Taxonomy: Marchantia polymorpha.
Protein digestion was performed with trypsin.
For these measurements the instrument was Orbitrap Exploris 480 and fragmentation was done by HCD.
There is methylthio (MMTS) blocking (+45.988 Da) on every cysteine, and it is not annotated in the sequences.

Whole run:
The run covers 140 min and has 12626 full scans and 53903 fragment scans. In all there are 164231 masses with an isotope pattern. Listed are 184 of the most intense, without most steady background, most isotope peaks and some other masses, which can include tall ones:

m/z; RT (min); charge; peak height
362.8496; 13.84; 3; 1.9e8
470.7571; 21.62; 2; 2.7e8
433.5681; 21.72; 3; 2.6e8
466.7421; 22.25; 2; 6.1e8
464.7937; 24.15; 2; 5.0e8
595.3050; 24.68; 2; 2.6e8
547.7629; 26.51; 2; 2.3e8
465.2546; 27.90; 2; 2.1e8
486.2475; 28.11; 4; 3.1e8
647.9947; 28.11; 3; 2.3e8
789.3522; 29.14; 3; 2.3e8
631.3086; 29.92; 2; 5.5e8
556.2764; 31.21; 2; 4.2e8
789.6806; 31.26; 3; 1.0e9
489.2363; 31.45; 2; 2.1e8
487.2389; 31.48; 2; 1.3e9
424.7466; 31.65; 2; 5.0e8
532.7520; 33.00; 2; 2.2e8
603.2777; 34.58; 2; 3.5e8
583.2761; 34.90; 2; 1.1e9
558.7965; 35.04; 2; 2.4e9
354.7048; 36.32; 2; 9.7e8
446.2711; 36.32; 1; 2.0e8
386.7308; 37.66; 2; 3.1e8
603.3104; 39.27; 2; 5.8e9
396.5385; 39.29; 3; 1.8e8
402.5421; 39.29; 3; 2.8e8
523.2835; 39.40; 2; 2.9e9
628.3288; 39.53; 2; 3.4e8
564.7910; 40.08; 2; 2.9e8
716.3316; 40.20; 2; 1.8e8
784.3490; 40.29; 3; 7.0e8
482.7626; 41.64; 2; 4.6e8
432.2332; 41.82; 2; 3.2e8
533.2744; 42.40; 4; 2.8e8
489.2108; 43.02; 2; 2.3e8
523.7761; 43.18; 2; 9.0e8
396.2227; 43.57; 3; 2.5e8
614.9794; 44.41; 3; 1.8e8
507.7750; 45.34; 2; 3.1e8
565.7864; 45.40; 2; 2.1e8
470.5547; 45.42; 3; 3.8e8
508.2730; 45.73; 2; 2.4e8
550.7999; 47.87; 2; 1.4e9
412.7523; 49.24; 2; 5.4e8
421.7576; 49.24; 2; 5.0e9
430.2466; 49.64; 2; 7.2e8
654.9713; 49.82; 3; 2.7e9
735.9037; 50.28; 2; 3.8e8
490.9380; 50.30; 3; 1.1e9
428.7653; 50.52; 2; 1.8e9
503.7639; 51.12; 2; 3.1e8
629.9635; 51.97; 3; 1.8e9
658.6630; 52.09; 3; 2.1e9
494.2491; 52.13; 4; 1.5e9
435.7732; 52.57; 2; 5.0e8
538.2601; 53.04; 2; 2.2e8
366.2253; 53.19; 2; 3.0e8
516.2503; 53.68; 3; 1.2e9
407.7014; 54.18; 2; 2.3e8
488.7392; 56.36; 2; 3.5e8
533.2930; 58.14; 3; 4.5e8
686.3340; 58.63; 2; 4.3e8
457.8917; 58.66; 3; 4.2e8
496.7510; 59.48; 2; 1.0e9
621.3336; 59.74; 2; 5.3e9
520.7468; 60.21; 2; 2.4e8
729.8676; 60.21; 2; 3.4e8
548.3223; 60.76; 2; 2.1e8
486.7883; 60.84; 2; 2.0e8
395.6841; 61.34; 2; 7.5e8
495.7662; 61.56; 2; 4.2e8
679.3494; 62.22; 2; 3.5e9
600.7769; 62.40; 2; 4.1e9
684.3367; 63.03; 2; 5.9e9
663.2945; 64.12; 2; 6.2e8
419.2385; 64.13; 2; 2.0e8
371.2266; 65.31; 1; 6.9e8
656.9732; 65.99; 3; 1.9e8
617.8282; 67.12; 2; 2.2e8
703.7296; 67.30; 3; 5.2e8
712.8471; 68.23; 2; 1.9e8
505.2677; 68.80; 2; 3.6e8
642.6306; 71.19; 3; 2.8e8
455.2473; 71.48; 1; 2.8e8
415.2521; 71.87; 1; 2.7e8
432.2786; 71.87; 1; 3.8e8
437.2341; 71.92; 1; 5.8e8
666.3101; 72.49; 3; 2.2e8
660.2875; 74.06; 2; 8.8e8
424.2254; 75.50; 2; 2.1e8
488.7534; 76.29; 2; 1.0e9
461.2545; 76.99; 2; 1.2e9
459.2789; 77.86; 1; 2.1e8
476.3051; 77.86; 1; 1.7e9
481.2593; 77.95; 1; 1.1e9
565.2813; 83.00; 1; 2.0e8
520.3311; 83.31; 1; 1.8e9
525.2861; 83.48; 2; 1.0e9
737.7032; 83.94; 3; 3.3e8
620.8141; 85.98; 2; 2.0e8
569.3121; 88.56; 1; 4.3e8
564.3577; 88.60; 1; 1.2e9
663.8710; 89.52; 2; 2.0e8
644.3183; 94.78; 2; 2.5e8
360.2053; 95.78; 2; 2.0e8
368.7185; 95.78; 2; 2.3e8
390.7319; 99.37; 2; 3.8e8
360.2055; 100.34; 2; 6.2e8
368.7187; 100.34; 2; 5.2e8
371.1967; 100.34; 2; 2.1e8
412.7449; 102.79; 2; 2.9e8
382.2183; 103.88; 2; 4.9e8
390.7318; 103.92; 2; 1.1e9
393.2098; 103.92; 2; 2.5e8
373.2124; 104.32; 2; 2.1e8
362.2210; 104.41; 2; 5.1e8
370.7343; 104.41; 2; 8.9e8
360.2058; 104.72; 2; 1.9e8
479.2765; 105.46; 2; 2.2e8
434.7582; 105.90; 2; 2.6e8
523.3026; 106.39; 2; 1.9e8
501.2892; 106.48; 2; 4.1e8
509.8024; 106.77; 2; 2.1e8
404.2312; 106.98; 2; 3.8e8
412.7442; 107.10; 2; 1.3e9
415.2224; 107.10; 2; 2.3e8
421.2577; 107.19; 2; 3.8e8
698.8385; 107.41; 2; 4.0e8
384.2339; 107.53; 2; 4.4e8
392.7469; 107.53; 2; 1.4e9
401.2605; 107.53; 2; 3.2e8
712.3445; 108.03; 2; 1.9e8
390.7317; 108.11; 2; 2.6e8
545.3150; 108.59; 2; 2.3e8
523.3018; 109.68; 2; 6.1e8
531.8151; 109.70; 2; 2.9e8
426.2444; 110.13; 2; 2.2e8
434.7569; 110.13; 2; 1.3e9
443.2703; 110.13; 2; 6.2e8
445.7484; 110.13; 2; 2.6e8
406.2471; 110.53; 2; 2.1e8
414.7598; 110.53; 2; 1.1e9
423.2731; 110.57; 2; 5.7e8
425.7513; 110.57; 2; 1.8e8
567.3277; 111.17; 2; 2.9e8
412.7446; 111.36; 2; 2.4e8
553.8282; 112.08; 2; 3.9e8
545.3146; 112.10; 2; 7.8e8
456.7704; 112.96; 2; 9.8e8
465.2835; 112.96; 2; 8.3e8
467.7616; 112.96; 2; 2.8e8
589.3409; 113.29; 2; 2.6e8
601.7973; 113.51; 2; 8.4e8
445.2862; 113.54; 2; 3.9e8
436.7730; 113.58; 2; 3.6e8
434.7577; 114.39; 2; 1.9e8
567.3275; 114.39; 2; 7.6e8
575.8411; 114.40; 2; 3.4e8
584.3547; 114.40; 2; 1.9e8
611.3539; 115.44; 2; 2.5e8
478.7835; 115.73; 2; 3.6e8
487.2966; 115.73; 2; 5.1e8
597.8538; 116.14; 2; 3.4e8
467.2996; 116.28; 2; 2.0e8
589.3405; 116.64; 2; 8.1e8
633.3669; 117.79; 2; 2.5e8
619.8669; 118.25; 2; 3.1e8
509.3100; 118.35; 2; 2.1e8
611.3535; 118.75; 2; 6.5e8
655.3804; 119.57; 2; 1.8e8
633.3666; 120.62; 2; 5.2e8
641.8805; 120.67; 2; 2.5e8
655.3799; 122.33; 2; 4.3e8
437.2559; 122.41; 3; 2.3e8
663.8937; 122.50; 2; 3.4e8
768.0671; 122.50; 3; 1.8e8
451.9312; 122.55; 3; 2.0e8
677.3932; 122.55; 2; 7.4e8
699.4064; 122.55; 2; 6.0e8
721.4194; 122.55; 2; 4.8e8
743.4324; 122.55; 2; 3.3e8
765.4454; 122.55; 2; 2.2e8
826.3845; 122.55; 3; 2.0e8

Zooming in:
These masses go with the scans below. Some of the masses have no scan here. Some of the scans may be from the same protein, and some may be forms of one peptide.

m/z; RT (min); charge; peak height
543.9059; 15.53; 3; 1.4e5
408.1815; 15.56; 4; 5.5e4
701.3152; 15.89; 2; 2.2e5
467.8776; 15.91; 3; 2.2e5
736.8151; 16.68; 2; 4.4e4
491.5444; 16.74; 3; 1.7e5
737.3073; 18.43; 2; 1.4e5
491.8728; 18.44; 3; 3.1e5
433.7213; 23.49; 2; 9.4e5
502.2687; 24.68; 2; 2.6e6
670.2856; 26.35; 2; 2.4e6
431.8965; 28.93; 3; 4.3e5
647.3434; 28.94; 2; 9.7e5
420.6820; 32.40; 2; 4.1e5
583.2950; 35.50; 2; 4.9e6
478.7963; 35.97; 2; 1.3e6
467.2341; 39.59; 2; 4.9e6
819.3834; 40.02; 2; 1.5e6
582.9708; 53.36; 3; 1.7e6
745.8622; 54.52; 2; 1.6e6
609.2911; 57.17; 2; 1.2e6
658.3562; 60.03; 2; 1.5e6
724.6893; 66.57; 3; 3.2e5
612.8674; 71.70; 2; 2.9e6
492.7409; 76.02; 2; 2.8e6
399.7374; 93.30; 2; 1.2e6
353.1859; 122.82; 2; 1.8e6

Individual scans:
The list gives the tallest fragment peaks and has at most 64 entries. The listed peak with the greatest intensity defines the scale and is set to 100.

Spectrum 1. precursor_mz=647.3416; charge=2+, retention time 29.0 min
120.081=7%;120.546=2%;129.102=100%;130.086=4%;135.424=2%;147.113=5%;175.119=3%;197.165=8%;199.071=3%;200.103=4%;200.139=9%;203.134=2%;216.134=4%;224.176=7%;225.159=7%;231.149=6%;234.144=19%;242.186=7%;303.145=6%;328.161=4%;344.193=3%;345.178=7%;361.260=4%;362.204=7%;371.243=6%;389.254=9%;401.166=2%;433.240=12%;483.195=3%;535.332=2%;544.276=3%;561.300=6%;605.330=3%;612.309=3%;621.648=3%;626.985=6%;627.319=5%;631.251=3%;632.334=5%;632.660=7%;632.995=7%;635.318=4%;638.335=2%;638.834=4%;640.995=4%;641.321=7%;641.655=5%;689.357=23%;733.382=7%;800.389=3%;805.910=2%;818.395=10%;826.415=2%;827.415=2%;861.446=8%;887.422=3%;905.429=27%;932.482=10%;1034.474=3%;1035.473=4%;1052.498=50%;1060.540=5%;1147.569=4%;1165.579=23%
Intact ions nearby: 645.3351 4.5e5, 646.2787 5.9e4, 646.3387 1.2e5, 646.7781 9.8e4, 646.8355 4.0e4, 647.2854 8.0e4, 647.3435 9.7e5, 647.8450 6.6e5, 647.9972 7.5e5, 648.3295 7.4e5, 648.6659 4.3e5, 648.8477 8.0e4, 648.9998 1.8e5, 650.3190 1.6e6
First choice: KLFSEGAQAQSK (99%)
Labelled peaks: y1-H2O (129.102) | y10 (1052.498) | y9 (905.429) | y11 (1165.579) | y7 (689.357) | y2 (234.144) | y4 (433.240) | b9 (932.482) | y8 (818.395) | b3 (389.254) | b8 (861.446) | b7 (733.382) | b2-H2O (224.176) | b2 (242.186) | y3 (362.204) | immonium F (120.081) | y7²⁺ (345.178) | b2-NH3 (225.159) | y5 (561.300) | b3-H2O (371.243) | y1 (147.113) | y6 (632.334) | b10 (1060.540) | prec-NH3²⁺ (638.834) | int AQ (200.103) | y2-H2O (216.134) | y1-NH3 (130.086) | a3 (361.260) | int QAQ (328.161) | y10-NH3 (1035.473) | b11 (1147.569) | y3-H2O (344.193) | y5-NH3 (544.276) | y9-H2O (887.422) | y8-H2O (800.389) | b5 (605.330) | prec-H2O²⁺ (638.335)

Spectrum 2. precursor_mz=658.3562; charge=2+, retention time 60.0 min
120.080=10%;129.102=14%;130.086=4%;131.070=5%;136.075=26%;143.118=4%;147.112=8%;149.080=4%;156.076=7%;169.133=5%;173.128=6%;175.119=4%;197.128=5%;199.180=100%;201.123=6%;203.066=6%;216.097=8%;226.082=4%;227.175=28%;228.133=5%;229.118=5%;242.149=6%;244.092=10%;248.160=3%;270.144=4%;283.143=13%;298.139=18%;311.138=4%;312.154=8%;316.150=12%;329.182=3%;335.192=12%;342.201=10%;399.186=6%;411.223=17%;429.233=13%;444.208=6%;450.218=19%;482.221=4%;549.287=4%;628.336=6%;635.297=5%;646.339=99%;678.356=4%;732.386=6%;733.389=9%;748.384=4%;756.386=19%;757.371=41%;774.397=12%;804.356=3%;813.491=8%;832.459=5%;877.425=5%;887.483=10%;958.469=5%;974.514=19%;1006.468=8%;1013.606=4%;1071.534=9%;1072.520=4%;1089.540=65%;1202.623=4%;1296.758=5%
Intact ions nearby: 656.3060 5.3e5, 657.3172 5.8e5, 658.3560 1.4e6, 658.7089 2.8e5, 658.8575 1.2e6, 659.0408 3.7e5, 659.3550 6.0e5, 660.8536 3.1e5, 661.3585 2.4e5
First choice: LIDSIQPVDSTK (99%)
Labelled peaks: a2 (199.180) | y6 (646.339) | y10 (1089.540) | y7-NH3 (757.371) | b2 (227.175) | y9 (974.514) | y4 (450.218) | y7-H2O (756.386) | int IDS-H2O (298.139) | b4-H2O (411.223) | y1-H2O (129.102) | b4 (429.233) | y7 (774.397) | int IDS (316.150) | y3 (335.192) | b3 (342.201) | y8 (887.483) | y10-H2O (1071.534) | y1 (147.112) | int PVD (312.154) | int SI (201.123) | int DS (203.066) | int DSIQ (444.208) | int PVDS (399.186) | int IQ (242.149) | int SI-CO (173.128) | int ID (229.118) | int PV-CO (169.133) | int PV (197.128) | y10-NH3 (1072.520) | y1-NH3 (130.086) | y11 (1202.623) | y5 (549.287) | int SIQ (329.182) | y2 (248.160)

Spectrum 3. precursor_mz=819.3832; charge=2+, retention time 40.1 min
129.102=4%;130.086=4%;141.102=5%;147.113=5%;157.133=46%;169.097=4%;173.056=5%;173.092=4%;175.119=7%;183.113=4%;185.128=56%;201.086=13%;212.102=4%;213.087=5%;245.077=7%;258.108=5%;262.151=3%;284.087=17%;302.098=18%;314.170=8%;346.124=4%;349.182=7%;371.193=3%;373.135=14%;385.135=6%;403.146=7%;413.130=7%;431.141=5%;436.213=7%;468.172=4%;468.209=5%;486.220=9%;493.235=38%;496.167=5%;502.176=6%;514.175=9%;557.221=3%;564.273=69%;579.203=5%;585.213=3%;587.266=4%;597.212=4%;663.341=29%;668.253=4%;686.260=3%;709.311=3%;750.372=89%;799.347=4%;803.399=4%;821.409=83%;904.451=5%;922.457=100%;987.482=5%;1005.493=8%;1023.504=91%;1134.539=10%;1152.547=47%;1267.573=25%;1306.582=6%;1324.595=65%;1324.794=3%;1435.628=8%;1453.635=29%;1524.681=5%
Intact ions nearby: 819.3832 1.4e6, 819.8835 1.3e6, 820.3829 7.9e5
First choice: LAEGDETTASVAGSSSR (99%)
Labelled peaks: y10 (922.457) | y11 (1023.504) | y8 (750.372) | y9 (821.409) | y6 (564.273) | y14 (1324.595) | b2 (185.128) | y12 (1152.547) | a2 (157.133) | y5 (493.235) | y7 (663.341) | y15 (1453.635) | y13 (1267.573) | int EGD (302.098) | int EGD-H2O (284.087) | int AEGD (373.135) | int AE (201.086) | y12-H2O (1134.539) | b5 (486.220) | y11-H2O (1005.493) | y15-H2O (1435.628) | b3 (314.170) | y1 (175.119) | y3 (349.182) | int DE (245.077) | y4 (436.213) | int GDET (403.146) | y14-H2O (1306.582) | b5-H2O (468.209) | y10-H2O (904.451) | y16 (1524.681) | int AEG (258.108) | int EGDE (431.141) | int GD (173.056) | int DET (346.124) | b8-H2O (799.347) | y9-H2O (803.399) | int TA (173.092) | b4 (371.193) | y2 (262.151)

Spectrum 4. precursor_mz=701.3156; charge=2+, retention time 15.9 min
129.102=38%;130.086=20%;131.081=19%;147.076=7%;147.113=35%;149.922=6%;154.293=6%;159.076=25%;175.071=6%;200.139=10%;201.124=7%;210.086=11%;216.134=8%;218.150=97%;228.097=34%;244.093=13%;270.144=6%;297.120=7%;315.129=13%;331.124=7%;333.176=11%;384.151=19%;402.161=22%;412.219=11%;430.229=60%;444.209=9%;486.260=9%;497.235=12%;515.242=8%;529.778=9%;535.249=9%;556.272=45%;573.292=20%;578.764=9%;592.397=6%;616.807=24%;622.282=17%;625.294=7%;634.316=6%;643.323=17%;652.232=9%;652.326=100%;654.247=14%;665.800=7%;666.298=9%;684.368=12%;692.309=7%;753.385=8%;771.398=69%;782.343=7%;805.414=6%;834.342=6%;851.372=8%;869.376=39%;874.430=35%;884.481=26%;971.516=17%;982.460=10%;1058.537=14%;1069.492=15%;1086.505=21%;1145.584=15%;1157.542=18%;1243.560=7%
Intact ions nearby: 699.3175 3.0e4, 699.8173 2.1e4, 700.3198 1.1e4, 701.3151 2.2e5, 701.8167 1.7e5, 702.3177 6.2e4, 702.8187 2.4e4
First choice: ASSSSISKGS[Phospho]PDAK (99%)
Labelled peaks: prec-H3PO4²⁺ (652.326) | y2 (218.150) | y8-H3PO4 (771.398) | y4 (430.229) | y6-H3PO4 (556.272) | y8 (869.376) | y1-H2O (129.102) | y1 (147.113) | b10-H3PO4 (874.430) | b3-H2O (228.097) | y9-H3PO4 (884.481) | b2 (159.076) | y13-H3PO4²⁺ (616.807) | b5-H2O (402.161) | b12-H3PO4 (1086.505) | y12-H3PO4²⁺ (573.292) | y1-NH3 (130.086) | a2 (131.081) | b13-H3PO4 (1157.542) | y10-H3PO4 (971.516) | y12²⁺ (622.282) | y10 (1069.492) | y12-H3PO4 (1145.584) | y6 (654.247) | y11-H3PO4 (1058.537) | b4-H2O (315.129) | y7-H3PO4 (684.368) | y3 (333.176) | y4-H2O (412.219) | y9 (982.460) | y2-H2O (200.139) | y10-H3PO4²⁺ (486.260) | y10²⁺ (535.249) | y11²⁺ (578.764) | y11-H3PO4²⁺ (529.778) | y13²⁺+i (666.298) | int SK (216.134) | y8-H2O (851.372) | b6-H2O (515.242) | y12 (1243.560) | y13²⁺ (665.800) | y7 (782.343) | prec-H2O²⁺ (692.309) | y2-NH3 (201.124) | int SS-CO (147.076) | int SS (175.071)

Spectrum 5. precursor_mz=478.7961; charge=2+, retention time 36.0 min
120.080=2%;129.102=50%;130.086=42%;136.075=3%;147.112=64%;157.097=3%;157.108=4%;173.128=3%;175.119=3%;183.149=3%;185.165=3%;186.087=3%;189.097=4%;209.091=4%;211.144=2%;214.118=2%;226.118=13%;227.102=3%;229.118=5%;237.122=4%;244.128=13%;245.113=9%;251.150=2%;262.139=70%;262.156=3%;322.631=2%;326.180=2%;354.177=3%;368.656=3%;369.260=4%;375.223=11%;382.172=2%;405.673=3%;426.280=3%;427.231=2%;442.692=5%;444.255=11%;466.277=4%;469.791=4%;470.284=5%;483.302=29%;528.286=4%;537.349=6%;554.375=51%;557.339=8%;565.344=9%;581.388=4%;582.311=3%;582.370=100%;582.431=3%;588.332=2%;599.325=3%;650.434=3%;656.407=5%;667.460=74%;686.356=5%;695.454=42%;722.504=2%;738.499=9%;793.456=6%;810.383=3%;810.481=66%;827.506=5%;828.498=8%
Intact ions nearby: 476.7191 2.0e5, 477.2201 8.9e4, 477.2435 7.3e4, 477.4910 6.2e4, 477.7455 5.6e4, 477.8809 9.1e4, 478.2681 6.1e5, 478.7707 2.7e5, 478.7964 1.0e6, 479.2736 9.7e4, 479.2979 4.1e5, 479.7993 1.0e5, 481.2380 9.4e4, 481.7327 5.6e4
First choice: RLVGGVIDK (99%)
Labelled peaks: b6 (582.370) | a7 (667.460) | y2 (262.139) | b8 (810.481) | y1 (147.112) | a6 (554.375) | y1-H2O (129.102) | y1-NH3 (130.086) | b7 (695.454) | b5 (483.302) | y2-H2O (244.128) | y3 (375.223) | y2-NH3 (245.113) | b6-NH3 (565.344) | b8-NH3 (793.456) | prec-NH3²⁺ (470.284) | int ID (229.118) | b3 (369.260) | prec-H2O²⁺ (469.791) | b5-NH3 (466.277) | int VG (157.097) | b4 (426.280) | int VGG (214.118) | y6 (588.332)

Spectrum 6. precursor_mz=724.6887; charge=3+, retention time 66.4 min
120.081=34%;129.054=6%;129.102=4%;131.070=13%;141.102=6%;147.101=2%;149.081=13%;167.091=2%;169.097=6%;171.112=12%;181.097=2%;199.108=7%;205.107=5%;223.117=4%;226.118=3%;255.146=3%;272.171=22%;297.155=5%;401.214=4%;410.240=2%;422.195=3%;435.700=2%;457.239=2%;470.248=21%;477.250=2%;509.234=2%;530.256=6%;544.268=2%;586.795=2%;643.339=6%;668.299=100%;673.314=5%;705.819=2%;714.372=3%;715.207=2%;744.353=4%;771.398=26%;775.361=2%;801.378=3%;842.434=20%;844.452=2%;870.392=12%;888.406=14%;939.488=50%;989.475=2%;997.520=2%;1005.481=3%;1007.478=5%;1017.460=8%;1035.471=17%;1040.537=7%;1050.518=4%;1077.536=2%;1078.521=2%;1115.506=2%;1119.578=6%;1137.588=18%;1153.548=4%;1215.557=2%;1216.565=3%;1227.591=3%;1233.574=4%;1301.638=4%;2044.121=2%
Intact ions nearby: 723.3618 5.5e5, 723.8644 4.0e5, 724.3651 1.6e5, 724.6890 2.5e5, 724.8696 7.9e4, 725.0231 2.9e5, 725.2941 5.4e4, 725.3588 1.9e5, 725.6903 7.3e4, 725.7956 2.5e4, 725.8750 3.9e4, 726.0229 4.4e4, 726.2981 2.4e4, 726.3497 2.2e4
First choice: KEQASEAGSFPTPAGALEEPR (99%)
Labelled peaks: y9 (939.488) | immonium F (120.081) | y7 (771.398) | y2 (272.171) | y9²⁺ (470.248) | y8 (842.434) | y11 (1137.588) | b10 (1035.471) | b9 (888.406) | int PT-CO (171.112) | b9-H2O (870.392) | b10-H2O (1017.460) | y10 (1040.537) | int PT (199.108) | int PA (169.097) | int PA-CO (141.102) | y4 (530.256) | y5 (643.339) | y11-H2O (1119.578) | a10 (1007.478) | int PAGA (297.155) | b6 (673.314) | y3 (401.214) | b12 (1233.574) | b7 (744.353) | b8 (801.378) | int PAG (226.118) | y2-NH3 (255.146) | y6 (714.372) | b12-H2O+i (1216.565) | int PT-H2O (181.097) | b9-H2O²⁺ (435.700) | b12-H2O (1215.557) | b10-H2O²⁺ (509.234) | b5 (544.268) | b4 (457.239) | b11-NH3 (1115.506) | int PAGAL (410.240)

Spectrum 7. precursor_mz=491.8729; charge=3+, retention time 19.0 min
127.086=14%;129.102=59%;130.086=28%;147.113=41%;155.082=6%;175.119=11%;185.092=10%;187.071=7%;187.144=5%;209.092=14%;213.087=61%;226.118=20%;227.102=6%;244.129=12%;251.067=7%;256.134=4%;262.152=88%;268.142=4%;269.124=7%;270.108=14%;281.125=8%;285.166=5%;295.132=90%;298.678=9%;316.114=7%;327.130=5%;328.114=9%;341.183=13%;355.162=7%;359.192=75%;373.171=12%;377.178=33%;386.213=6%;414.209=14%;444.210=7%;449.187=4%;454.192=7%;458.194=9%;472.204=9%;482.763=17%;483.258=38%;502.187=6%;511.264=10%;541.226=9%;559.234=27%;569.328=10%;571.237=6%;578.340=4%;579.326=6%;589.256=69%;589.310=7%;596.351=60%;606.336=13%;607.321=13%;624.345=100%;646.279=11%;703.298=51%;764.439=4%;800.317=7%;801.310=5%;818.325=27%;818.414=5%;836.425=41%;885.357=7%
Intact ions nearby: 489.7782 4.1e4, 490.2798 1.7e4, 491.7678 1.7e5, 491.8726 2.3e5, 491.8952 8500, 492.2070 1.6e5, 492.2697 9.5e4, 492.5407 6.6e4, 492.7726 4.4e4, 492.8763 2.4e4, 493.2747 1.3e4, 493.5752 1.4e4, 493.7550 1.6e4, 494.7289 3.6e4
First choice: DKEGEPN[Deamidated]GGPDDSR (99%)
Labelled peaks: y5²⁺ (295.132) | y2 (262.152) | y5 (589.256) | y7 (703.298) | y3 (377.178) | b5 (559.234) | y8 (818.325) | b2-H2O (226.118) | int PN[Deamidated]G (270.108) | b2 (244.129) | b3 (373.171) | y1 (175.119) | y6 (646.279) | y9²⁺ (458.194) | b5-H2O (541.226) | int PDD (328.114) | int KEGE (444.210) | b9 (885.357) | int EGE (316.114) | y8-H2O (800.317) | b3-H2O (355.162) | b2-NH3 (227.102) | int PN[Deamidated]GG (327.130) | y9-H2O²⁺ (449.187)

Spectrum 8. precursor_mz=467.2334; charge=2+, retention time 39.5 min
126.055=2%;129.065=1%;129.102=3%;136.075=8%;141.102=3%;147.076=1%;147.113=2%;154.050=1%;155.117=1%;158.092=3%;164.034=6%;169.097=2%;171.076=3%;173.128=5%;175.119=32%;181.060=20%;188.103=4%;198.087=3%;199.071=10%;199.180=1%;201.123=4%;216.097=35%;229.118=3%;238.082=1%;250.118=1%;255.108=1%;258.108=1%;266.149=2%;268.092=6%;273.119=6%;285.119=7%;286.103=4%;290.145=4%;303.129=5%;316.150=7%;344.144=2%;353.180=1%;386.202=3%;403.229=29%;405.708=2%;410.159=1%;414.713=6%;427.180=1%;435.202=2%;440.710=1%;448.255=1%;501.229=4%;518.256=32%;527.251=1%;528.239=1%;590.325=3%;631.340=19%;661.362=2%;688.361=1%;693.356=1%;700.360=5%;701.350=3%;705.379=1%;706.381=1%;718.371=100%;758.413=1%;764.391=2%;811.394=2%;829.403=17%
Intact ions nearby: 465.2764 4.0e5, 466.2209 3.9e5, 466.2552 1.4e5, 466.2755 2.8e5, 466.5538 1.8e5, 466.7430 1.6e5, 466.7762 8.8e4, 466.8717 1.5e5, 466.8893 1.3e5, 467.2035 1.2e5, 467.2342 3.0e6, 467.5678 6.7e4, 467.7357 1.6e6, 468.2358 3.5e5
First choice: SQSIDLDR (99%)
Labelled peaks: y6 (718.371) | b2 (216.097) | y4 (518.256) | y1 (175.119) | y3 (403.229) | y5 (631.340) | y7-NH3 (829.403) | b2-NH3 (199.071) | int SID (316.150) | b3-H2O (285.119) | y2-NH3 (273.119) | y7-H2O²⁺ (414.713) | b3 (303.129) | int SI-CO (173.128) | y6-H2O (700.360) | y2 (290.145) | int SI (201.123) | a2 (188.103) | y4-NH3 (501.229) | b3-NH3 (286.103) | int ID (229.118) | y1-NH3 (158.092) | b2-H2O (198.087) | y3-NH3 (386.202) | y6-NH3 (701.350) | int DLD (344.144)

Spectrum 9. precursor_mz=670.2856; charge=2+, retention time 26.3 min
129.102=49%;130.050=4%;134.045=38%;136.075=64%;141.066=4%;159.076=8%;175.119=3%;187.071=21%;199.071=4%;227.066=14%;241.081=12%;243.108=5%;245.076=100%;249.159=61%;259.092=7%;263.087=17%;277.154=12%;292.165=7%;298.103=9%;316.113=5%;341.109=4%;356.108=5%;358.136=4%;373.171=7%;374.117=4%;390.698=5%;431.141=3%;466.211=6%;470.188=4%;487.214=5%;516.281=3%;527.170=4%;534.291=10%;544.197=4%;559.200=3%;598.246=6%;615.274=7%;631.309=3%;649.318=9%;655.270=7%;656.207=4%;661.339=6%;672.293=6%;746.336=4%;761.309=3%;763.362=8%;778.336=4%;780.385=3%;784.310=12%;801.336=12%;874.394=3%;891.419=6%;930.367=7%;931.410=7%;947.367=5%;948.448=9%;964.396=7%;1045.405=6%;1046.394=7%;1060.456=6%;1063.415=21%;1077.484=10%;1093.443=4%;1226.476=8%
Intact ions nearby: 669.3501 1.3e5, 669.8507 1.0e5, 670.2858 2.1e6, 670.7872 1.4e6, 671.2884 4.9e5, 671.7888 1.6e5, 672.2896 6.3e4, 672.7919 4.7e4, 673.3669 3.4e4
First choice: LYKEDNQGEED (99%)
Labelled peaks: y2-H2O (245.076) | immonium Y (136.075) | a2 (249.159) | y1 (134.045) | int GE (187.071) | y9 (1063.415) | y2 (263.087) | int EE-H2O (241.081) | b2 (277.154) | b9 (1077.484) | b4 (534.291) | int GEE-H2O (298.103) | b5 (649.318) | b8 (948.448) | y10 (1226.476) | b6 (763.362) | int GE-CO (159.076) | int YK (292.165) | b8-NH3 (931.410) | y9-NH3 (1046.394) | int EE (259.092) | int KED (373.171) | b7 (891.419) | b8-NH3²⁺ (466.211) | b9-NH3 (1060.456) | y9-H2O (1045.405) | int KEDN (487.214) | int NQ (243.108) | int GEE (316.113) | b6-NH3 (746.336) | int DNQ (358.136) | y3-H2O (374.117) | b7-NH3 (874.394) | b5-H2O (631.309) | y4-H2O (431.141) | y5-H2O (559.200) | b4-H2O (516.281)

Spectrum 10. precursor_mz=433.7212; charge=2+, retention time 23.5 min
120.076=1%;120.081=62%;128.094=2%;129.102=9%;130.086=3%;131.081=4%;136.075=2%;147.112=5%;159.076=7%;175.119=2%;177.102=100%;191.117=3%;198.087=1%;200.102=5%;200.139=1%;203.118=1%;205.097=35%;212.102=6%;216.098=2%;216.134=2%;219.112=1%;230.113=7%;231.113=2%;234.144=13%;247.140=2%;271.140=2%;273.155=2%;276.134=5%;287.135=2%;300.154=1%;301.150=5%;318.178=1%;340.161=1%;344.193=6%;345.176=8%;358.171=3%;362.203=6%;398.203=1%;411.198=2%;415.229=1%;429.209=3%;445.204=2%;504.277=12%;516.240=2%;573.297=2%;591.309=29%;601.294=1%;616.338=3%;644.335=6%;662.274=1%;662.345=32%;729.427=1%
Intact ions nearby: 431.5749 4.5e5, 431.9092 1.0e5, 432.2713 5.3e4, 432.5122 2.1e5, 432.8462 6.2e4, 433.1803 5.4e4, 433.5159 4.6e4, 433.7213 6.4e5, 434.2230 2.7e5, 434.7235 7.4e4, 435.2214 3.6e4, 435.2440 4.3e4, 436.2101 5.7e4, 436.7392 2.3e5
First choice: GFASAAQSK (90%)
Labelled peaks: a2 (177.102) | immonium F (120.081) | b2 (205.097) | y7 (662.345) | y6 (591.309) | y2 (234.144) | y5 (504.277) | y1-H2O (129.102) | y3-NH3 (345.176) | int AS (159.076) | int ASA (230.113) | y3 (362.203) | y7-H2O (644.335) | int ASA-H2O (212.102) | y3-H2O (344.193) | int AQ (200.102) | b3 (276.134) | int ASAA (301.150) | y1 (147.112) | int AS-CO (131.081) | y1-NH3 (130.086) | int SAAQ (358.171) | int FA-CO (191.117) | y6-H2O (573.297) | int AAQ (271.140) | int QS (216.098) | y2-H2O (216.134) | int AQS (287.135) | int FA (219.112) | int QS-H2O (198.087) | y4-H2O (415.229)

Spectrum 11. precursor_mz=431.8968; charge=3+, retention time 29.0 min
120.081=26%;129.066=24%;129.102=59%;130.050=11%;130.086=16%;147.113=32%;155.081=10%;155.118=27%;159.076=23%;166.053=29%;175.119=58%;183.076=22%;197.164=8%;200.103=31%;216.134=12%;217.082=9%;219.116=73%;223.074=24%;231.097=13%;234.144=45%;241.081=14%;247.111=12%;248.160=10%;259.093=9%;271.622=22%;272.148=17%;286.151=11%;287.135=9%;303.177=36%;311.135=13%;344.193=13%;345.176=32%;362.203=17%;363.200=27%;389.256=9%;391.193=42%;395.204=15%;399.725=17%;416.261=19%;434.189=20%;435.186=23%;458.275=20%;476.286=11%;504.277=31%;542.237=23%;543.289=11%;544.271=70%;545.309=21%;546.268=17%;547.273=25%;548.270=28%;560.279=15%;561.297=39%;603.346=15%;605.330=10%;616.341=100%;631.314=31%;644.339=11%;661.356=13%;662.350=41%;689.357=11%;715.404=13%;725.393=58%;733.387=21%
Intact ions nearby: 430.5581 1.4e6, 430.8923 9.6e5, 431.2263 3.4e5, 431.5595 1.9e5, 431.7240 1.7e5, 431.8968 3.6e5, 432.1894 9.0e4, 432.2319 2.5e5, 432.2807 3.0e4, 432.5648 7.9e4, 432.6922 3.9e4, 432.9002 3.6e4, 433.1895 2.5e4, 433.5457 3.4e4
The same neutral mass as scan 1, at another charge and at about the same time. Recurring here: that scan's b3, b5, b7, y1, y2, y3, y5 and y7.
First choice: KLFSEGAQAQSK (99%)
Labelled peaks: y5-NH3 (544.271) | y1-H2O (129.102) | y2 (234.144) | b6 (662.350) | y5 (561.297) | y1 (147.113) | immonium F (120.081) | b7 (733.387) | b4-H2O (458.275) | y3 (362.203) | y5-H2O²⁺ (272.148) | y1-NH3 (130.086) | y3-H2O (344.193) | y2-H2O (216.134) | y5-H2O (543.289) | b4 (476.286) | y7 (689.357) | b6-H2O (644.339) | b5 (605.330) | b3 (389.256) | int AQS (287.135)

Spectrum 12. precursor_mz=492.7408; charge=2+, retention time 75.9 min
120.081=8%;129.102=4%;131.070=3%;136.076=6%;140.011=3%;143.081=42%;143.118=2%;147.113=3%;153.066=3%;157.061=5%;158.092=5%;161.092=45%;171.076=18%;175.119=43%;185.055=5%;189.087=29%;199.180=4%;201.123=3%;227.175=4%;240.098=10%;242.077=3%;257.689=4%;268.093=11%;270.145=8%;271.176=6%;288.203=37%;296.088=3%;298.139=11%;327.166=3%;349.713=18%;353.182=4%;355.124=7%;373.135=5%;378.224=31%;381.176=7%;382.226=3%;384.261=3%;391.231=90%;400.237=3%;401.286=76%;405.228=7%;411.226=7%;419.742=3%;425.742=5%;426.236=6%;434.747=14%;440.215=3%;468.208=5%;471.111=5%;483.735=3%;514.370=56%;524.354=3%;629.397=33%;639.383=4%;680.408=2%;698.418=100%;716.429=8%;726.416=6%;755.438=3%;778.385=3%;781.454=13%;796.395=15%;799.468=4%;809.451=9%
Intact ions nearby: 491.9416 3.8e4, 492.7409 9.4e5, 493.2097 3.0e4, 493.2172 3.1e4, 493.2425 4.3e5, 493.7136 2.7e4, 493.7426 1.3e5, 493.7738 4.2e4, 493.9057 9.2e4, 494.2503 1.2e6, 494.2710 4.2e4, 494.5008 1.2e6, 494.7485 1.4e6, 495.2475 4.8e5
First choice: STS[Phospho]DILLR (99%)
Labelled peaks: y6-H3PO4 (698.418) | y3 (401.286) | y4 (514.370) | a2 (161.092) | y1 (175.119) | y2 (288.203) | y5 (629.397) | b2 (189.087) | y6-H3PO4²⁺ (349.713) | b2-H2O (171.076) | y6 (796.395) | y2-NH3 (271.176) | b4 (471.111) | y1-NH3 (158.092) | b4-H3PO4 (373.135) | int IL (227.175) | y7-H3PO4 (799.468) | y4²⁺ (257.689) | int IL-CO (199.180) | y7-H3PO4²⁺ (400.237) | prec-H2O²⁺ (483.735) | y6-H2O (778.385) | y3-NH3 (384.261)

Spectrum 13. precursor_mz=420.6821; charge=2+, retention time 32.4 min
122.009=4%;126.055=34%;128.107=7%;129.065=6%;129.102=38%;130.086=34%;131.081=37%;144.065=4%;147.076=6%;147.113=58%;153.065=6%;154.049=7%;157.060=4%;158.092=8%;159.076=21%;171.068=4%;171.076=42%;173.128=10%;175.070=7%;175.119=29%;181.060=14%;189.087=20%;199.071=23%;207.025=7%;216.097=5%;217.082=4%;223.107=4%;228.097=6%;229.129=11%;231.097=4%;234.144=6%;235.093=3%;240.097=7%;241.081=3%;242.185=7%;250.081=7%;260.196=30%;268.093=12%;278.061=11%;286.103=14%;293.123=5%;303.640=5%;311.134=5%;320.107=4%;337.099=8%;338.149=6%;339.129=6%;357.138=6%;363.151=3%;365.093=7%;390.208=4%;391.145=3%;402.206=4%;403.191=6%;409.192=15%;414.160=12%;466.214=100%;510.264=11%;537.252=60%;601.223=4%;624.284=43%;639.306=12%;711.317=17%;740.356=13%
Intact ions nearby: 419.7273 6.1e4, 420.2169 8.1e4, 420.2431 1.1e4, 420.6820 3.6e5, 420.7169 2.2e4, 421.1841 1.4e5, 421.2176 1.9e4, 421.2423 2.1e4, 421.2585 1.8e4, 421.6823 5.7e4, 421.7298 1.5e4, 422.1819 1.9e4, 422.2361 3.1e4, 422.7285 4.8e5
First choice: ESSAGCLK (99%)
Labelled peaks: y4 (466.214) | y5 (537.252) | y1 (147.113) | y6 (624.284) | y1-H2O (129.102) | int SA-CO (131.081) | y1-NH3 (130.086) | y2 (260.196) | b2-H2O (199.071) | int SA (159.076) | a2 (189.087) | y7 (711.317) | y3 (409.192) | b3-H2O (286.103) | b5-H2O (414.160) | int AGC (278.061) | int SAGC (365.093) | int SS (175.070) | y2-H2O (242.185) | int GC (207.025) | b4-H2O (357.138) | int AG (129.065) | int SS-CO (147.076) | int SAG (216.097) | y6-H2O²⁺ (303.640) | int SS-H2O (157.060) | b2 (217.082) | int GCL (320.107) | int AGCL (391.145)

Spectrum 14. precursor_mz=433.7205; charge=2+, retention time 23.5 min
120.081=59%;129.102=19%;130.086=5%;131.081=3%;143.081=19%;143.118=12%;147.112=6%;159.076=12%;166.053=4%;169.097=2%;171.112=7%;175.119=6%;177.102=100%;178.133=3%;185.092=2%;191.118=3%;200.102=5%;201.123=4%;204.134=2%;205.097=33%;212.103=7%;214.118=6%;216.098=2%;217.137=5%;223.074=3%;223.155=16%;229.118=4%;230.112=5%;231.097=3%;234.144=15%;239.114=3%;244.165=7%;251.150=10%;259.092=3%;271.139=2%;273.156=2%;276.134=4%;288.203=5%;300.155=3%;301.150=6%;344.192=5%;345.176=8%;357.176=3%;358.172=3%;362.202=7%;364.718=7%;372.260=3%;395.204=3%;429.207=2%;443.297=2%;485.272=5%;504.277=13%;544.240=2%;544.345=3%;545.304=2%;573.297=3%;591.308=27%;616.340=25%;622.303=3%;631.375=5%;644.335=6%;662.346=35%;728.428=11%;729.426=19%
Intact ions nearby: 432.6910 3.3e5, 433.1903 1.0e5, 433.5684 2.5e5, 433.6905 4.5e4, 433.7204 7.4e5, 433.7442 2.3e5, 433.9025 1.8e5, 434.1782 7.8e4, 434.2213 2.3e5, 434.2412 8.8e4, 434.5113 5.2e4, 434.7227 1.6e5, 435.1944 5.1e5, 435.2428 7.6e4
The same precursor as scan 10 and at about the same time. The peaks in common include scan 10's b2, b3, y1, y2, y3, y5, y6 and y7.
First choice: GFASAAQSK (90%)
Labelled peaks: a2 (177.102) | immonium F (120.081) | y7 (662.346) | b2 (205.097) | y6 (591.308) | y1-H2O (129.102) | y2 (234.144) | y5 (504.277) | int AS (159.076) | y3-NH3 (345.176) | y3 (362.202) | int ASA-H2O (212.103) | y1 (147.112) | int ASAA (301.150) | y7-H2O (644.335) | int ASA (230.112) | int AQ (200.102) | y3-H2O (344.192) | y1-NH3 (130.086) | b3 (276.134) | int AS-CO (131.081) | y6-H2O (573.297) | int SAAQ (358.172) | int QS (216.098) | int AAQ (271.139)
Probable second peptide in the scan: AAAVEEPSTAKPK [z=3] - b2 (143.081) | b3 (214.118) | y2 (244.165) | y3 (372.260) | y4 (443.297) | y5 (544.345) | y6 (631.375) | y7 (728.428)

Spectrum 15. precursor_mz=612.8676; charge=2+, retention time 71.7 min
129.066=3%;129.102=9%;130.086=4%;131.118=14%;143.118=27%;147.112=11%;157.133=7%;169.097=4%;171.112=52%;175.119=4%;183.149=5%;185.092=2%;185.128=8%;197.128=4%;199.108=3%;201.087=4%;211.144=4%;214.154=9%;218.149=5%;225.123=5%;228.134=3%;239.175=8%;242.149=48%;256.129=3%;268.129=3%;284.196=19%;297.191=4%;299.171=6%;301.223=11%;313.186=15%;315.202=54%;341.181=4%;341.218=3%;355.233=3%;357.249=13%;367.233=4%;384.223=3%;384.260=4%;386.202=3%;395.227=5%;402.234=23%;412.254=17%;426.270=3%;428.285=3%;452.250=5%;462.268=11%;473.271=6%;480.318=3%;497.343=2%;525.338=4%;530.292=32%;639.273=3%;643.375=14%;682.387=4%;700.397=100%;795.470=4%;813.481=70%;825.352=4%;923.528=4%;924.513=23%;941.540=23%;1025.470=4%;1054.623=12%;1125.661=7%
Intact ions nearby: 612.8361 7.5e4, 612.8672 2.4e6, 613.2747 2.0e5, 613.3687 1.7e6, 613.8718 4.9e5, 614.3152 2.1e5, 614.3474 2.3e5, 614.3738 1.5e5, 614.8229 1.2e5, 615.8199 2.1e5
First choice: VALQIGLGASPAK (99%)
Labelled peaks: y8 (700.397) | y9 (813.481) | y3 (315.202) | b2 (171.112) | int LQ (242.149) | y6 (530.292) | a2 (143.118) | y10 (941.540) | y10-NH3 (924.513) | y4 (402.234) | b3 (284.196) | b4 (412.254) | y7-H2O²⁺ (313.186) | y7 (643.375) | y11 (1054.623) | y10-H2O²⁺ (462.268) | y1 (147.112) | y1-H2O (129.102) | int LQ-CO (214.154) | int AL (185.128) | int AL-CO (157.133) | y12 (1125.661) | int QIG (299.171) | y5 (473.271) | b4-NH3 (395.227) | y2 (218.149) | y3-H2O (297.191) | y10-H2O (923.528) | int PA (169.097) | y9-H2O (795.470) | a4 (384.260) | b5 (525.338) | y8-H2O (682.387) | y1-NH3 (130.086) | int IGLG (341.218) | int GA (129.066) | int LQI (355.233) | int ALQI (426.270) | int ASP (256.129) | int GLG (228.134) | y4-H2O (384.223) | a5 (497.343) | int SP (185.092)

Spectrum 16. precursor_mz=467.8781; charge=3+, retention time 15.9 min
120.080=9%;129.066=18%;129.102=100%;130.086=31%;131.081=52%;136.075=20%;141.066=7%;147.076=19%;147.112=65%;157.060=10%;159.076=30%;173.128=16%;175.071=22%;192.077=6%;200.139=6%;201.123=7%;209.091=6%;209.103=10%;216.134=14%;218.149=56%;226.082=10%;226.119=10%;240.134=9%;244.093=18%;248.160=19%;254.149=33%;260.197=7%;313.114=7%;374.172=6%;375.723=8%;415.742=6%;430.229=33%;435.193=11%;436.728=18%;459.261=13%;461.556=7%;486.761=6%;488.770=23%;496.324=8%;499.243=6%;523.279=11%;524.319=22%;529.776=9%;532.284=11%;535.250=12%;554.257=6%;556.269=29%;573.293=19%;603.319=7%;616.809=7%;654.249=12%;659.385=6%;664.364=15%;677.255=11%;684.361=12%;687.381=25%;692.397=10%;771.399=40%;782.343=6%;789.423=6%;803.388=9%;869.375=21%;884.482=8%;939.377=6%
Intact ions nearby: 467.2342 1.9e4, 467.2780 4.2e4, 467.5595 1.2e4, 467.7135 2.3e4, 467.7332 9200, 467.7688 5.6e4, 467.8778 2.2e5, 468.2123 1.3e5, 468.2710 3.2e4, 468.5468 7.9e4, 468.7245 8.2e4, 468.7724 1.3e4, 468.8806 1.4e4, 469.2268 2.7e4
Same neutral mass as scan 4, in a different charge state and at about the same time. Shared peaks include scan 4's b2, y1, y2, y4, y6, y7, y8 and y10²⁺.
First choice: ASSSSISKGS[Phospho]PDAK (98%)
Labelled peaks: y1-H2O (129.102) | y1 (147.112) | y2 (218.149) | a2 (131.081) | y8-H3PO4 (771.399) | y4 (430.229) | y1-NH3 (130.086) | b2 (159.076) | y6-H3PO4 (556.269) | int SS (175.071) | y8 (869.375) | int SS-CO (147.076) | y12-H3PO4²⁺ (573.293) | int SK (216.134) | y6 (654.249) | y10²⁺ (535.250) | y7-H3PO4 (684.361) | y8²⁺ (435.193) | int SS-H2O (157.060) | y11-H3PO4²⁺ (529.776) | y9-H3PO4 (884.482) | b2-H2O (141.066) | y13-H3PO4²⁺ (616.809) | y2-NH3 (201.123) | y7 (782.343) | y2-H2O (200.139)

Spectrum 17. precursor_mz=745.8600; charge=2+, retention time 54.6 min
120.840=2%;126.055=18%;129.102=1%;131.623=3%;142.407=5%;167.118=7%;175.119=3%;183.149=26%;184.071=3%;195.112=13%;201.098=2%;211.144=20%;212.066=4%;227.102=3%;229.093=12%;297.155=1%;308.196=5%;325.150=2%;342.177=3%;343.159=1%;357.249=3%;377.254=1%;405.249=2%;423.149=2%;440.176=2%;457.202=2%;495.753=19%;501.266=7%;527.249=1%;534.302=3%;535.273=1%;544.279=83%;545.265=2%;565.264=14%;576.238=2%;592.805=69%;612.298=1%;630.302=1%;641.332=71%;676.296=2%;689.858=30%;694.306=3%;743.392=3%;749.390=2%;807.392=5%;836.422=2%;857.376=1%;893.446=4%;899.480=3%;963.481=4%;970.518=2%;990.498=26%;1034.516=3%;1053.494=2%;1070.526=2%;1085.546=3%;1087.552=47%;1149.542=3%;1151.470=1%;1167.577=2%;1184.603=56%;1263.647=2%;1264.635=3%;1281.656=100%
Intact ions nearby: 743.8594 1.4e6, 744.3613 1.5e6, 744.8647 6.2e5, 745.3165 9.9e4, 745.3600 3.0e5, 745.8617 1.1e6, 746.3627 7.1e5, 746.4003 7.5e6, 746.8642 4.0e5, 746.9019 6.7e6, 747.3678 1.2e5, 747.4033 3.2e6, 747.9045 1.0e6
First choice: NNLDAGVIEPSM[Oxidation]SK (90%)
Labelled peaks: y5 (565.264) | b2 (229.093) | y5-CH4SO (501.266) | y7 (807.392) | b2-NH3 (212.066) | y9 (963.481) | b3 (342.177) | y11 (1149.542) | y6 (694.306) | y9-CH4SO (899.480) | y7-CH4SO (743.392) | y11-CH4SO (1085.546) | y10 (1034.516) | b4 (457.202) | y10-CH4SO (970.518) | b4-NH3 (440.176) | a2 (201.098) | b3-NH3 (325.150) | y6-H2O (676.296) | y1-H2O (129.102)
Probable second peptide in the scan: LPPPPPGSSQPVYR [z=2] - y1 (175.119) | b2 (211.144) | b3 (308.196) | b4 (405.249) | y4 (534.302) | y6 (749.390) | y7 (836.422) | y8 (893.446) | y9 (990.498) | y10 (1087.552) | y11 (1184.603) | y12 (1281.656)

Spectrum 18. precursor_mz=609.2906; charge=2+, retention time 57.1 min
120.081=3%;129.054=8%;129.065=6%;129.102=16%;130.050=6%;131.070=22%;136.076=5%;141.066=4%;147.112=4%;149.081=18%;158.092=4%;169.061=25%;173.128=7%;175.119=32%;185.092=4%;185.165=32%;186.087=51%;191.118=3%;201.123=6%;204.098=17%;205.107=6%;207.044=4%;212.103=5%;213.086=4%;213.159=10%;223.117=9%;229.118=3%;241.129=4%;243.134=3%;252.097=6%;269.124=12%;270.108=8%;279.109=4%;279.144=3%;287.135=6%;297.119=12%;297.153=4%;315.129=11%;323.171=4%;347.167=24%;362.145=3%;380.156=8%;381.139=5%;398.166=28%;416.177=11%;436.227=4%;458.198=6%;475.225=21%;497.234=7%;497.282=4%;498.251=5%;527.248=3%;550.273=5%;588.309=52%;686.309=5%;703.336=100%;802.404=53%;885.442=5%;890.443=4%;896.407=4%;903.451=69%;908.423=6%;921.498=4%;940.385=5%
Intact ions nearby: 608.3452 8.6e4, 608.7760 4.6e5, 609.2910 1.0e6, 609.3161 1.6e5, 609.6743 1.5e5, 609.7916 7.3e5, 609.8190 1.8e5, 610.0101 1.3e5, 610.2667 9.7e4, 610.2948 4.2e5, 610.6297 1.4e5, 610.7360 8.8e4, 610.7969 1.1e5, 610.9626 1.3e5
First choice: [Acetyl]-SGQTVDLQGDR (99%)
Labelled peaks: y6 (703.336) | y8 (903.451) | y7 (802.404) | y5 (588.309) | int GQ (186.087) | y1 (175.119) | b4-H2O (398.166) | b2-H2O (169.061) | y3 (347.167) | y4 (475.225) | b3-H2O (297.119) | b4 (416.177) | b3 (315.129) | b5-H2O (497.234) | int TV-CO (173.128) | a3 (287.135) | b1 (130.050) | int TV (201.123) | y4-NH3 (458.198) | y8-H2O (885.442) | y6-NH3 (686.309) | y1-NH3 (158.092) | int DL (229.118)

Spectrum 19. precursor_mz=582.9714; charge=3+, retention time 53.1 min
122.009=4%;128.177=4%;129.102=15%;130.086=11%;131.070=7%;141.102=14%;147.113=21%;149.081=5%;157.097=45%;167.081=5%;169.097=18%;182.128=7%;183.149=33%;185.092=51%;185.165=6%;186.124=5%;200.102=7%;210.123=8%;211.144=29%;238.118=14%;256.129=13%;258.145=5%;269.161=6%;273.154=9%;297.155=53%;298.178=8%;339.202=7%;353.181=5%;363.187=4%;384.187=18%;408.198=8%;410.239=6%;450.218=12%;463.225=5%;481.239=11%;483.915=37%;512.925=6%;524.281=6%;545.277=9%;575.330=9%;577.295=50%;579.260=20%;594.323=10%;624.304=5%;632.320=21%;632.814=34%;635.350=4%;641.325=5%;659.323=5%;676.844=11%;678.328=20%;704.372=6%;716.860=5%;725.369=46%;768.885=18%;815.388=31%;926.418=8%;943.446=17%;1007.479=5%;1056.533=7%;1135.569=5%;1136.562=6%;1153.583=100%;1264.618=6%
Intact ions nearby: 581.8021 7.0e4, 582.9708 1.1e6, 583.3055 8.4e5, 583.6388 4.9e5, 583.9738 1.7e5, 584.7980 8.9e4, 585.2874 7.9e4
First choice: LPSPAQPLQHVESSEK (99%)
Labelled peaks: y10 (1153.583) | int PAQ (297.155) | int PS (185.092) | y10²⁺ (577.295) | y13²⁺ (725.369) | int PS-CO (157.097) | y13³⁺ (483.915) | y11-NH3²⁺ (632.814) | a2 (183.149) | y7 (815.388) | b2 (211.144) | y1 (147.113) | y11-H2O²⁺ (632.320) | y5 (579.260) | y6 (678.328) | y14²⁺ (768.885) | int PA (169.097) | int SPAQ (384.187) | y8 (943.446) | y1-H2O (129.102) | int PA-CO (141.102) | int SPA-H2O (238.118) | int SPA (256.129) | y4 (450.218) | int PSPAQ (481.239) | y1-NH3 (130.086) | y12²⁺ (676.844) | b6 (594.323) | y15³⁺ (545.277) | int PLQHV (575.330) | b3 (298.178) | y8-NH3 (926.418) | y7²⁺ (408.198) | int AQ (200.102) | int QPL (339.202) | y9 (1056.533) | y14³⁺ (512.925) | y10-NH3 (1136.562) | int AQPL (410.239) | y11-NH3 (1264.618) | int PLQHVE (704.372) | y11²⁺ (641.325) | y10-H2O (1135.569) | y2-H2O (258.145) | int PS-H2O (167.081) | int PSPA (353.181) | y13-NH3²⁺ (716.860) | y8-H2O²⁺ (463.225) | y3 (363.187) | int PAQPLQ (635.350)

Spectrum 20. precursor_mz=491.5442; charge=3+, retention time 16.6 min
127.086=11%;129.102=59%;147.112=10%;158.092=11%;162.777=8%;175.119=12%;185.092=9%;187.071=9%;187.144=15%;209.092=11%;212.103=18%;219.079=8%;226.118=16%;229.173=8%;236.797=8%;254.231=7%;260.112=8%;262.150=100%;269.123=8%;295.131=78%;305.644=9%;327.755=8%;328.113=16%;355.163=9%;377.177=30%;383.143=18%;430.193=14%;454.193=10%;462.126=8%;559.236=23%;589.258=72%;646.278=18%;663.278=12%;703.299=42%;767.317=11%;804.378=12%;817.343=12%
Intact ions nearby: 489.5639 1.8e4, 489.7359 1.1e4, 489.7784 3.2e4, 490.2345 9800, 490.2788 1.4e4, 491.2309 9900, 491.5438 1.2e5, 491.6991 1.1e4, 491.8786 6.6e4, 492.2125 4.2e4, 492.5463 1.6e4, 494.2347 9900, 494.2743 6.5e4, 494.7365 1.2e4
Against scan 7, the neutral mass is about 0.99 Da lighter. Recurring here: scan 7's b5, y1, y2, y3, y5, y5²⁺, y6 and y7. Moved by the same mass: that scan's y8 to 817.343.
First choice: DKEGEPNGGPDDSR (99%)
Labelled peaks: y2 (262.150) | y5²⁺ (295.131) | y5 (589.258) | y7 (703.299) | y3 (377.177) | b5 (559.236) | y6 (646.278) | int PN (212.103) | int PDD (328.113) | b2-H2O (226.118) | b4 (430.193) | y8 (817.343) | y1 (175.119) | y1-NH3 (158.092) | int EG (187.071) | b3-H2O (355.163) | int PNG (269.123)

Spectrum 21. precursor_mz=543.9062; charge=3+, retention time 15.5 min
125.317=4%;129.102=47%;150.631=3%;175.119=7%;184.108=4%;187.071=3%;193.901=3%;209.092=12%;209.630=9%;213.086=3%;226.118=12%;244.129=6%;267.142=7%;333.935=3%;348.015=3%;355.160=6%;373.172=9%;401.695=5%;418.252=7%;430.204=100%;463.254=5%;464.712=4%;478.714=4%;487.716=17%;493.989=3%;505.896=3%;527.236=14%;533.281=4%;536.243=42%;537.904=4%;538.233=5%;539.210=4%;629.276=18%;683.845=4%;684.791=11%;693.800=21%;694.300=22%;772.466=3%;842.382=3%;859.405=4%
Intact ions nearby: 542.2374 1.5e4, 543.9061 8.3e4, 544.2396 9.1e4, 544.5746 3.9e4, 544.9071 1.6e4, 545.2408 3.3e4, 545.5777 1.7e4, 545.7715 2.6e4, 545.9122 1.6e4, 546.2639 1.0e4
Against scan 7, this peptide measures about 156.10 Da heavier. Shared peaks include that scan's b2, b3 and y1. Shifted by that mass, divided by the ion's charge: that scan's y2 to 418.252 (y3 here), y3 to 533.281 (y4 here), y7 to 859.405 (y8 here), y9²⁺ to 536.243 (y10²⁺ here).
First choice: DKEGEPN[Deamidated]GGPDDSRR (99%)
Labelled peaks: y8²⁺ (430.204) | y10²⁺ (536.243) | y13²⁺+i (694.300) | y13²⁺ (693.800) | y12²⁺ (629.276) | y9²⁺ (487.716) | y10-H2O²⁺ (527.236) | b2-H2O (226.118) | y13-H2O²⁺ (684.791) | y3²⁺ (209.630) | b3 (373.172) | y3 (418.252) | y1 (175.119) | y4²⁺ (267.142) | b3-H2O (355.160) | b2 (244.129) | y7²⁺ (401.695) | prec-NH3³⁺ (538.233) | y8 (859.405) | int PN[Deamidated]GGPD (539.210) | prec-H2O³⁺ (537.904) | y9-H2O²⁺ (478.714) | y4 (533.281) | y8-NH3 (842.382) | int PN[Deamidated] (213.086) | int EG (187.071)

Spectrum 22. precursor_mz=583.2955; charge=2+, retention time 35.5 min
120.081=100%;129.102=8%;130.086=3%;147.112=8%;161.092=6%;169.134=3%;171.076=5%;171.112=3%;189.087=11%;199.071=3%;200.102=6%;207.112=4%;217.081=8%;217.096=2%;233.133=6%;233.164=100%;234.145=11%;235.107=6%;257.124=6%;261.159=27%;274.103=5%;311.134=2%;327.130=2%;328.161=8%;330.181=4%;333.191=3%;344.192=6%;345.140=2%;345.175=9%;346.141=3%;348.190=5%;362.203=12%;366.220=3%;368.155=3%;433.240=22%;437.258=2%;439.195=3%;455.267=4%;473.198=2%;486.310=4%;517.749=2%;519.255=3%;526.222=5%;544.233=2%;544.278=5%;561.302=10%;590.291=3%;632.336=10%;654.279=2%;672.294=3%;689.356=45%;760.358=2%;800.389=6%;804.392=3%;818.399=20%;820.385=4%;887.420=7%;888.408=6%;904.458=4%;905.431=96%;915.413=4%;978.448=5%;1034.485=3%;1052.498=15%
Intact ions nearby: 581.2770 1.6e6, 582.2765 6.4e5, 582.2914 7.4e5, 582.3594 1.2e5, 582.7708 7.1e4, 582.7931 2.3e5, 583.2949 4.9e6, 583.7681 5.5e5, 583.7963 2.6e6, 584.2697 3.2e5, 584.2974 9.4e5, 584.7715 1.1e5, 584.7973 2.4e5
Relative to scan 11, the neutral mass is about 128.09 Da lighter. Recurring here: scan 11's y1, y2, y3, y5 and y7. Moved by the same mass: scan 11's b3 to 261.159 (b2 here), b4 to 348.190 (b3 here).
First choice: LFSEGAQAQSK (99%)
Labelled peaks: a2 (233.164) | immonium F (120.081) | y9 (905.431) | y7 (689.356) | b2 (261.159) | y4 (433.240) | y8 (818.399) | y10 (1052.498) | y3 (362.203) | int SE-CO (189.087) | y2 (234.145) | y6 (632.336) | y5 (561.302) | y3-NH3 (345.175) | int QAQ (328.161) | int SE (217.081) | y1 (147.112) | y1-H2O (129.102) | y9-H2O (887.420) | y3-H2O (344.192) | int GAQ (257.124) | int AQ (200.102) | y8-H2O (800.389) | int FS (235.107) | y9-NH3 (888.408) | b3 (348.190) | int SEG (274.103) | int FS-CO (207.112) | b3-H2O (330.181) | b9-NH3 (915.413) | y1-NH3 (130.086) | b8 (804.392) | int SE-H2O (199.071) | y10-H2O (1034.485) | y10-H2O²⁺ (517.749) | int SEGA (345.140) | int FS-H2O (217.096)

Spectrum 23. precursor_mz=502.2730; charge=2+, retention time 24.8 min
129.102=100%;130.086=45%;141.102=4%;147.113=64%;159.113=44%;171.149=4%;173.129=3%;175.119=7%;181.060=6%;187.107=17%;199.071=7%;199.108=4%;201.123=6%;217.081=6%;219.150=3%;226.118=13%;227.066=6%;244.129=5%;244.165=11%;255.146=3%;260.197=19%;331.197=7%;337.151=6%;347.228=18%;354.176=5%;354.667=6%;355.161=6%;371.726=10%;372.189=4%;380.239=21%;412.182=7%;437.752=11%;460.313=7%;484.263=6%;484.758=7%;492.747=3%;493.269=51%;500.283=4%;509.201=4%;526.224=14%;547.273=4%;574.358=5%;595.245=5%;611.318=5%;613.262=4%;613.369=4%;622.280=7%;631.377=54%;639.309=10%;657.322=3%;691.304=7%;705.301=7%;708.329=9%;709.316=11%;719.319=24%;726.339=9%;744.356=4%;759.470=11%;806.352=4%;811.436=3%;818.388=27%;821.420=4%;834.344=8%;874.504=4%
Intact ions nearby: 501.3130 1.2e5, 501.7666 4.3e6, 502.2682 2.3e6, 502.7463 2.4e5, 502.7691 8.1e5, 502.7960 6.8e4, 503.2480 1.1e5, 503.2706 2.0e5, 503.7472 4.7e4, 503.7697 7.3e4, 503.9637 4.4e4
First choice: EDKGNLSLK (99%)
Labelled peaks: y1-H2O (129.102) | y1 (147.113) | y6 (631.377) | prec-H2O²⁺ (493.269) | y1-NH3 (130.086) | y7²⁺ (380.239) | y2 (260.197) | y3 (347.228) | b5-H2O (526.224) | y7 (759.470) | y8²⁺ (437.752) | b6-H2O (639.309) | y7-NH3²⁺ (371.726) | b7-H2O (726.339) | b4-H2O (412.182) | y4 (460.313) | a2 (217.081) | int LS (201.123) | b2-H2O (227.066) | b3-H2O (355.161) | int DK (244.129) | y5 (574.358) | int GNLS (372.189) | y8 (874.504) | y6-H2O (613.369) | b7 (744.356) | int LS-CO (173.129) | b6 (657.322)

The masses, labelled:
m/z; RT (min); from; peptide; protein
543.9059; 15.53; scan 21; DKEGEPN[Deamidated]GGPDDSRR; Uncharacterized protein (A0AAF6BM42)
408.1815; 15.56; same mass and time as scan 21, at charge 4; DKEGEPN[Deamidated]GGPDDSRR; Uncharacterized protein (A0AAF6BM42)
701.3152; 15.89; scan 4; ASSSSISKGS[Phospho]PDAK; Uncharacterized protein (A0AAF6BM42)
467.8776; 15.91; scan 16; ASSSSISKGS[Phospho]PDAK; Uncharacterized protein (A0AAF6BM42)
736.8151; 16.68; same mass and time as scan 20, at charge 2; DKEGEPNGGPDDSR; Uncharacterized protein (A0AAF6BM42)
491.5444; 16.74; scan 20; DKEGEPNGGPDDSR; Uncharacterized protein (A0AAF6BM42)
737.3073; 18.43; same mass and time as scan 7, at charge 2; DKEGEPN[Deamidated]GGPDDSR; Uncharacterized protein (A0AAF6BM42)
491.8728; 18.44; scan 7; DKEGEPN[Deamidated]GGPDDSR; Uncharacterized protein (A0AAF6BM42)
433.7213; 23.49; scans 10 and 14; GFASAAQSK; Uncharacterized protein (A0AAF6BM42)
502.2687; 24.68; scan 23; EDKGNLSLK; Uncharacterized protein (A0AAF6BM42)
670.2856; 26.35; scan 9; LYKEDNQGEED; T-complex protein 1 subunit alpha (A0AAF6BV28)
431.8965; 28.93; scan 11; KLFSEGAQAQSK; Uncharacterized protein (A0AAF6BM42)
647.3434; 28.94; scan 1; KLFSEGAQAQSK; Uncharacterized protein (A0AAF6BM42)
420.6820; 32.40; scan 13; ESSAGCLK; Uncharacterized protein (A0AAF6BM42)
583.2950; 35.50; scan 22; LFSEGAQAQSK; Uncharacterized protein (A0AAF6BM42)
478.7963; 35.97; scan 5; RLVGGVIDK; Uncharacterized protein (A0AAF6BM42)
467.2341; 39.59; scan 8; SQSIDLDR; Uncharacterized protein (A0AAF6BM42)
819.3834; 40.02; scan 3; LAEGDETTASVAGSSSR; Uncharacterized protein (A0AAF6BM42)
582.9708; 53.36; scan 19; LPSPAQPLQHVESSEK; Protein kinase domain-containing protein (A0AAF6AXN6)
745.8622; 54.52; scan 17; NNLDAGVIEPSM[Oxidation]SK; T-complex protein 1 subunit alpha (A0AAF6BV28)
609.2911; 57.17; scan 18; [Acetyl]-SGQTVDLQGDR; T-complex protein 1 subunit alpha (A0AAF6BV28)
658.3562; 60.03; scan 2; LIDSIQPVDSTK; Protein kinase domain-containing protein (A0AAF6AXN6)
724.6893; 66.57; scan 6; KEQASEAGSFPTPAGALEEPR; Protein kinase domain-containing protein (A0AAF6AXN6)
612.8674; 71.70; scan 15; VALQIGLGASPAK; Protein kinase domain-containing protein (A0AAF6AXN6)
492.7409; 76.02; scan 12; STS[Phospho]DILLR; Protein kinase domain-containing protein (A0AAF6AXN6)
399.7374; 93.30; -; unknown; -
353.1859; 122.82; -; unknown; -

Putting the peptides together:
- Scans 1, 3, 4, 5, 7, 8, 10, 11, 13, 14, 16, 20, 21, 22 and 23: 11 peptides of Uncharacterized protein (Mp_6g00580, A0AAF6BM42). These scans cover residues 155-166, 171-193, 224-231, 262-295, 336-349 and 367-375 of its 1455 residues.
- Scans 2, 6, 12, 15 and 19: 5 peptides of Protein kinase domain-containing protein (Mp_3g05350, A0AAF6AXN6). These scans cover residues 620-627, 680-692, 766-777 and 786-822 of its 899 residues.
- Scans 9, 17 and 18: 3 peptides of T-complex protein 1 subunit alpha (Mp_7g01530, A0AAF6BV28). These scans cover residues 2-12, 498-511 and 534-544 of its 544 residues.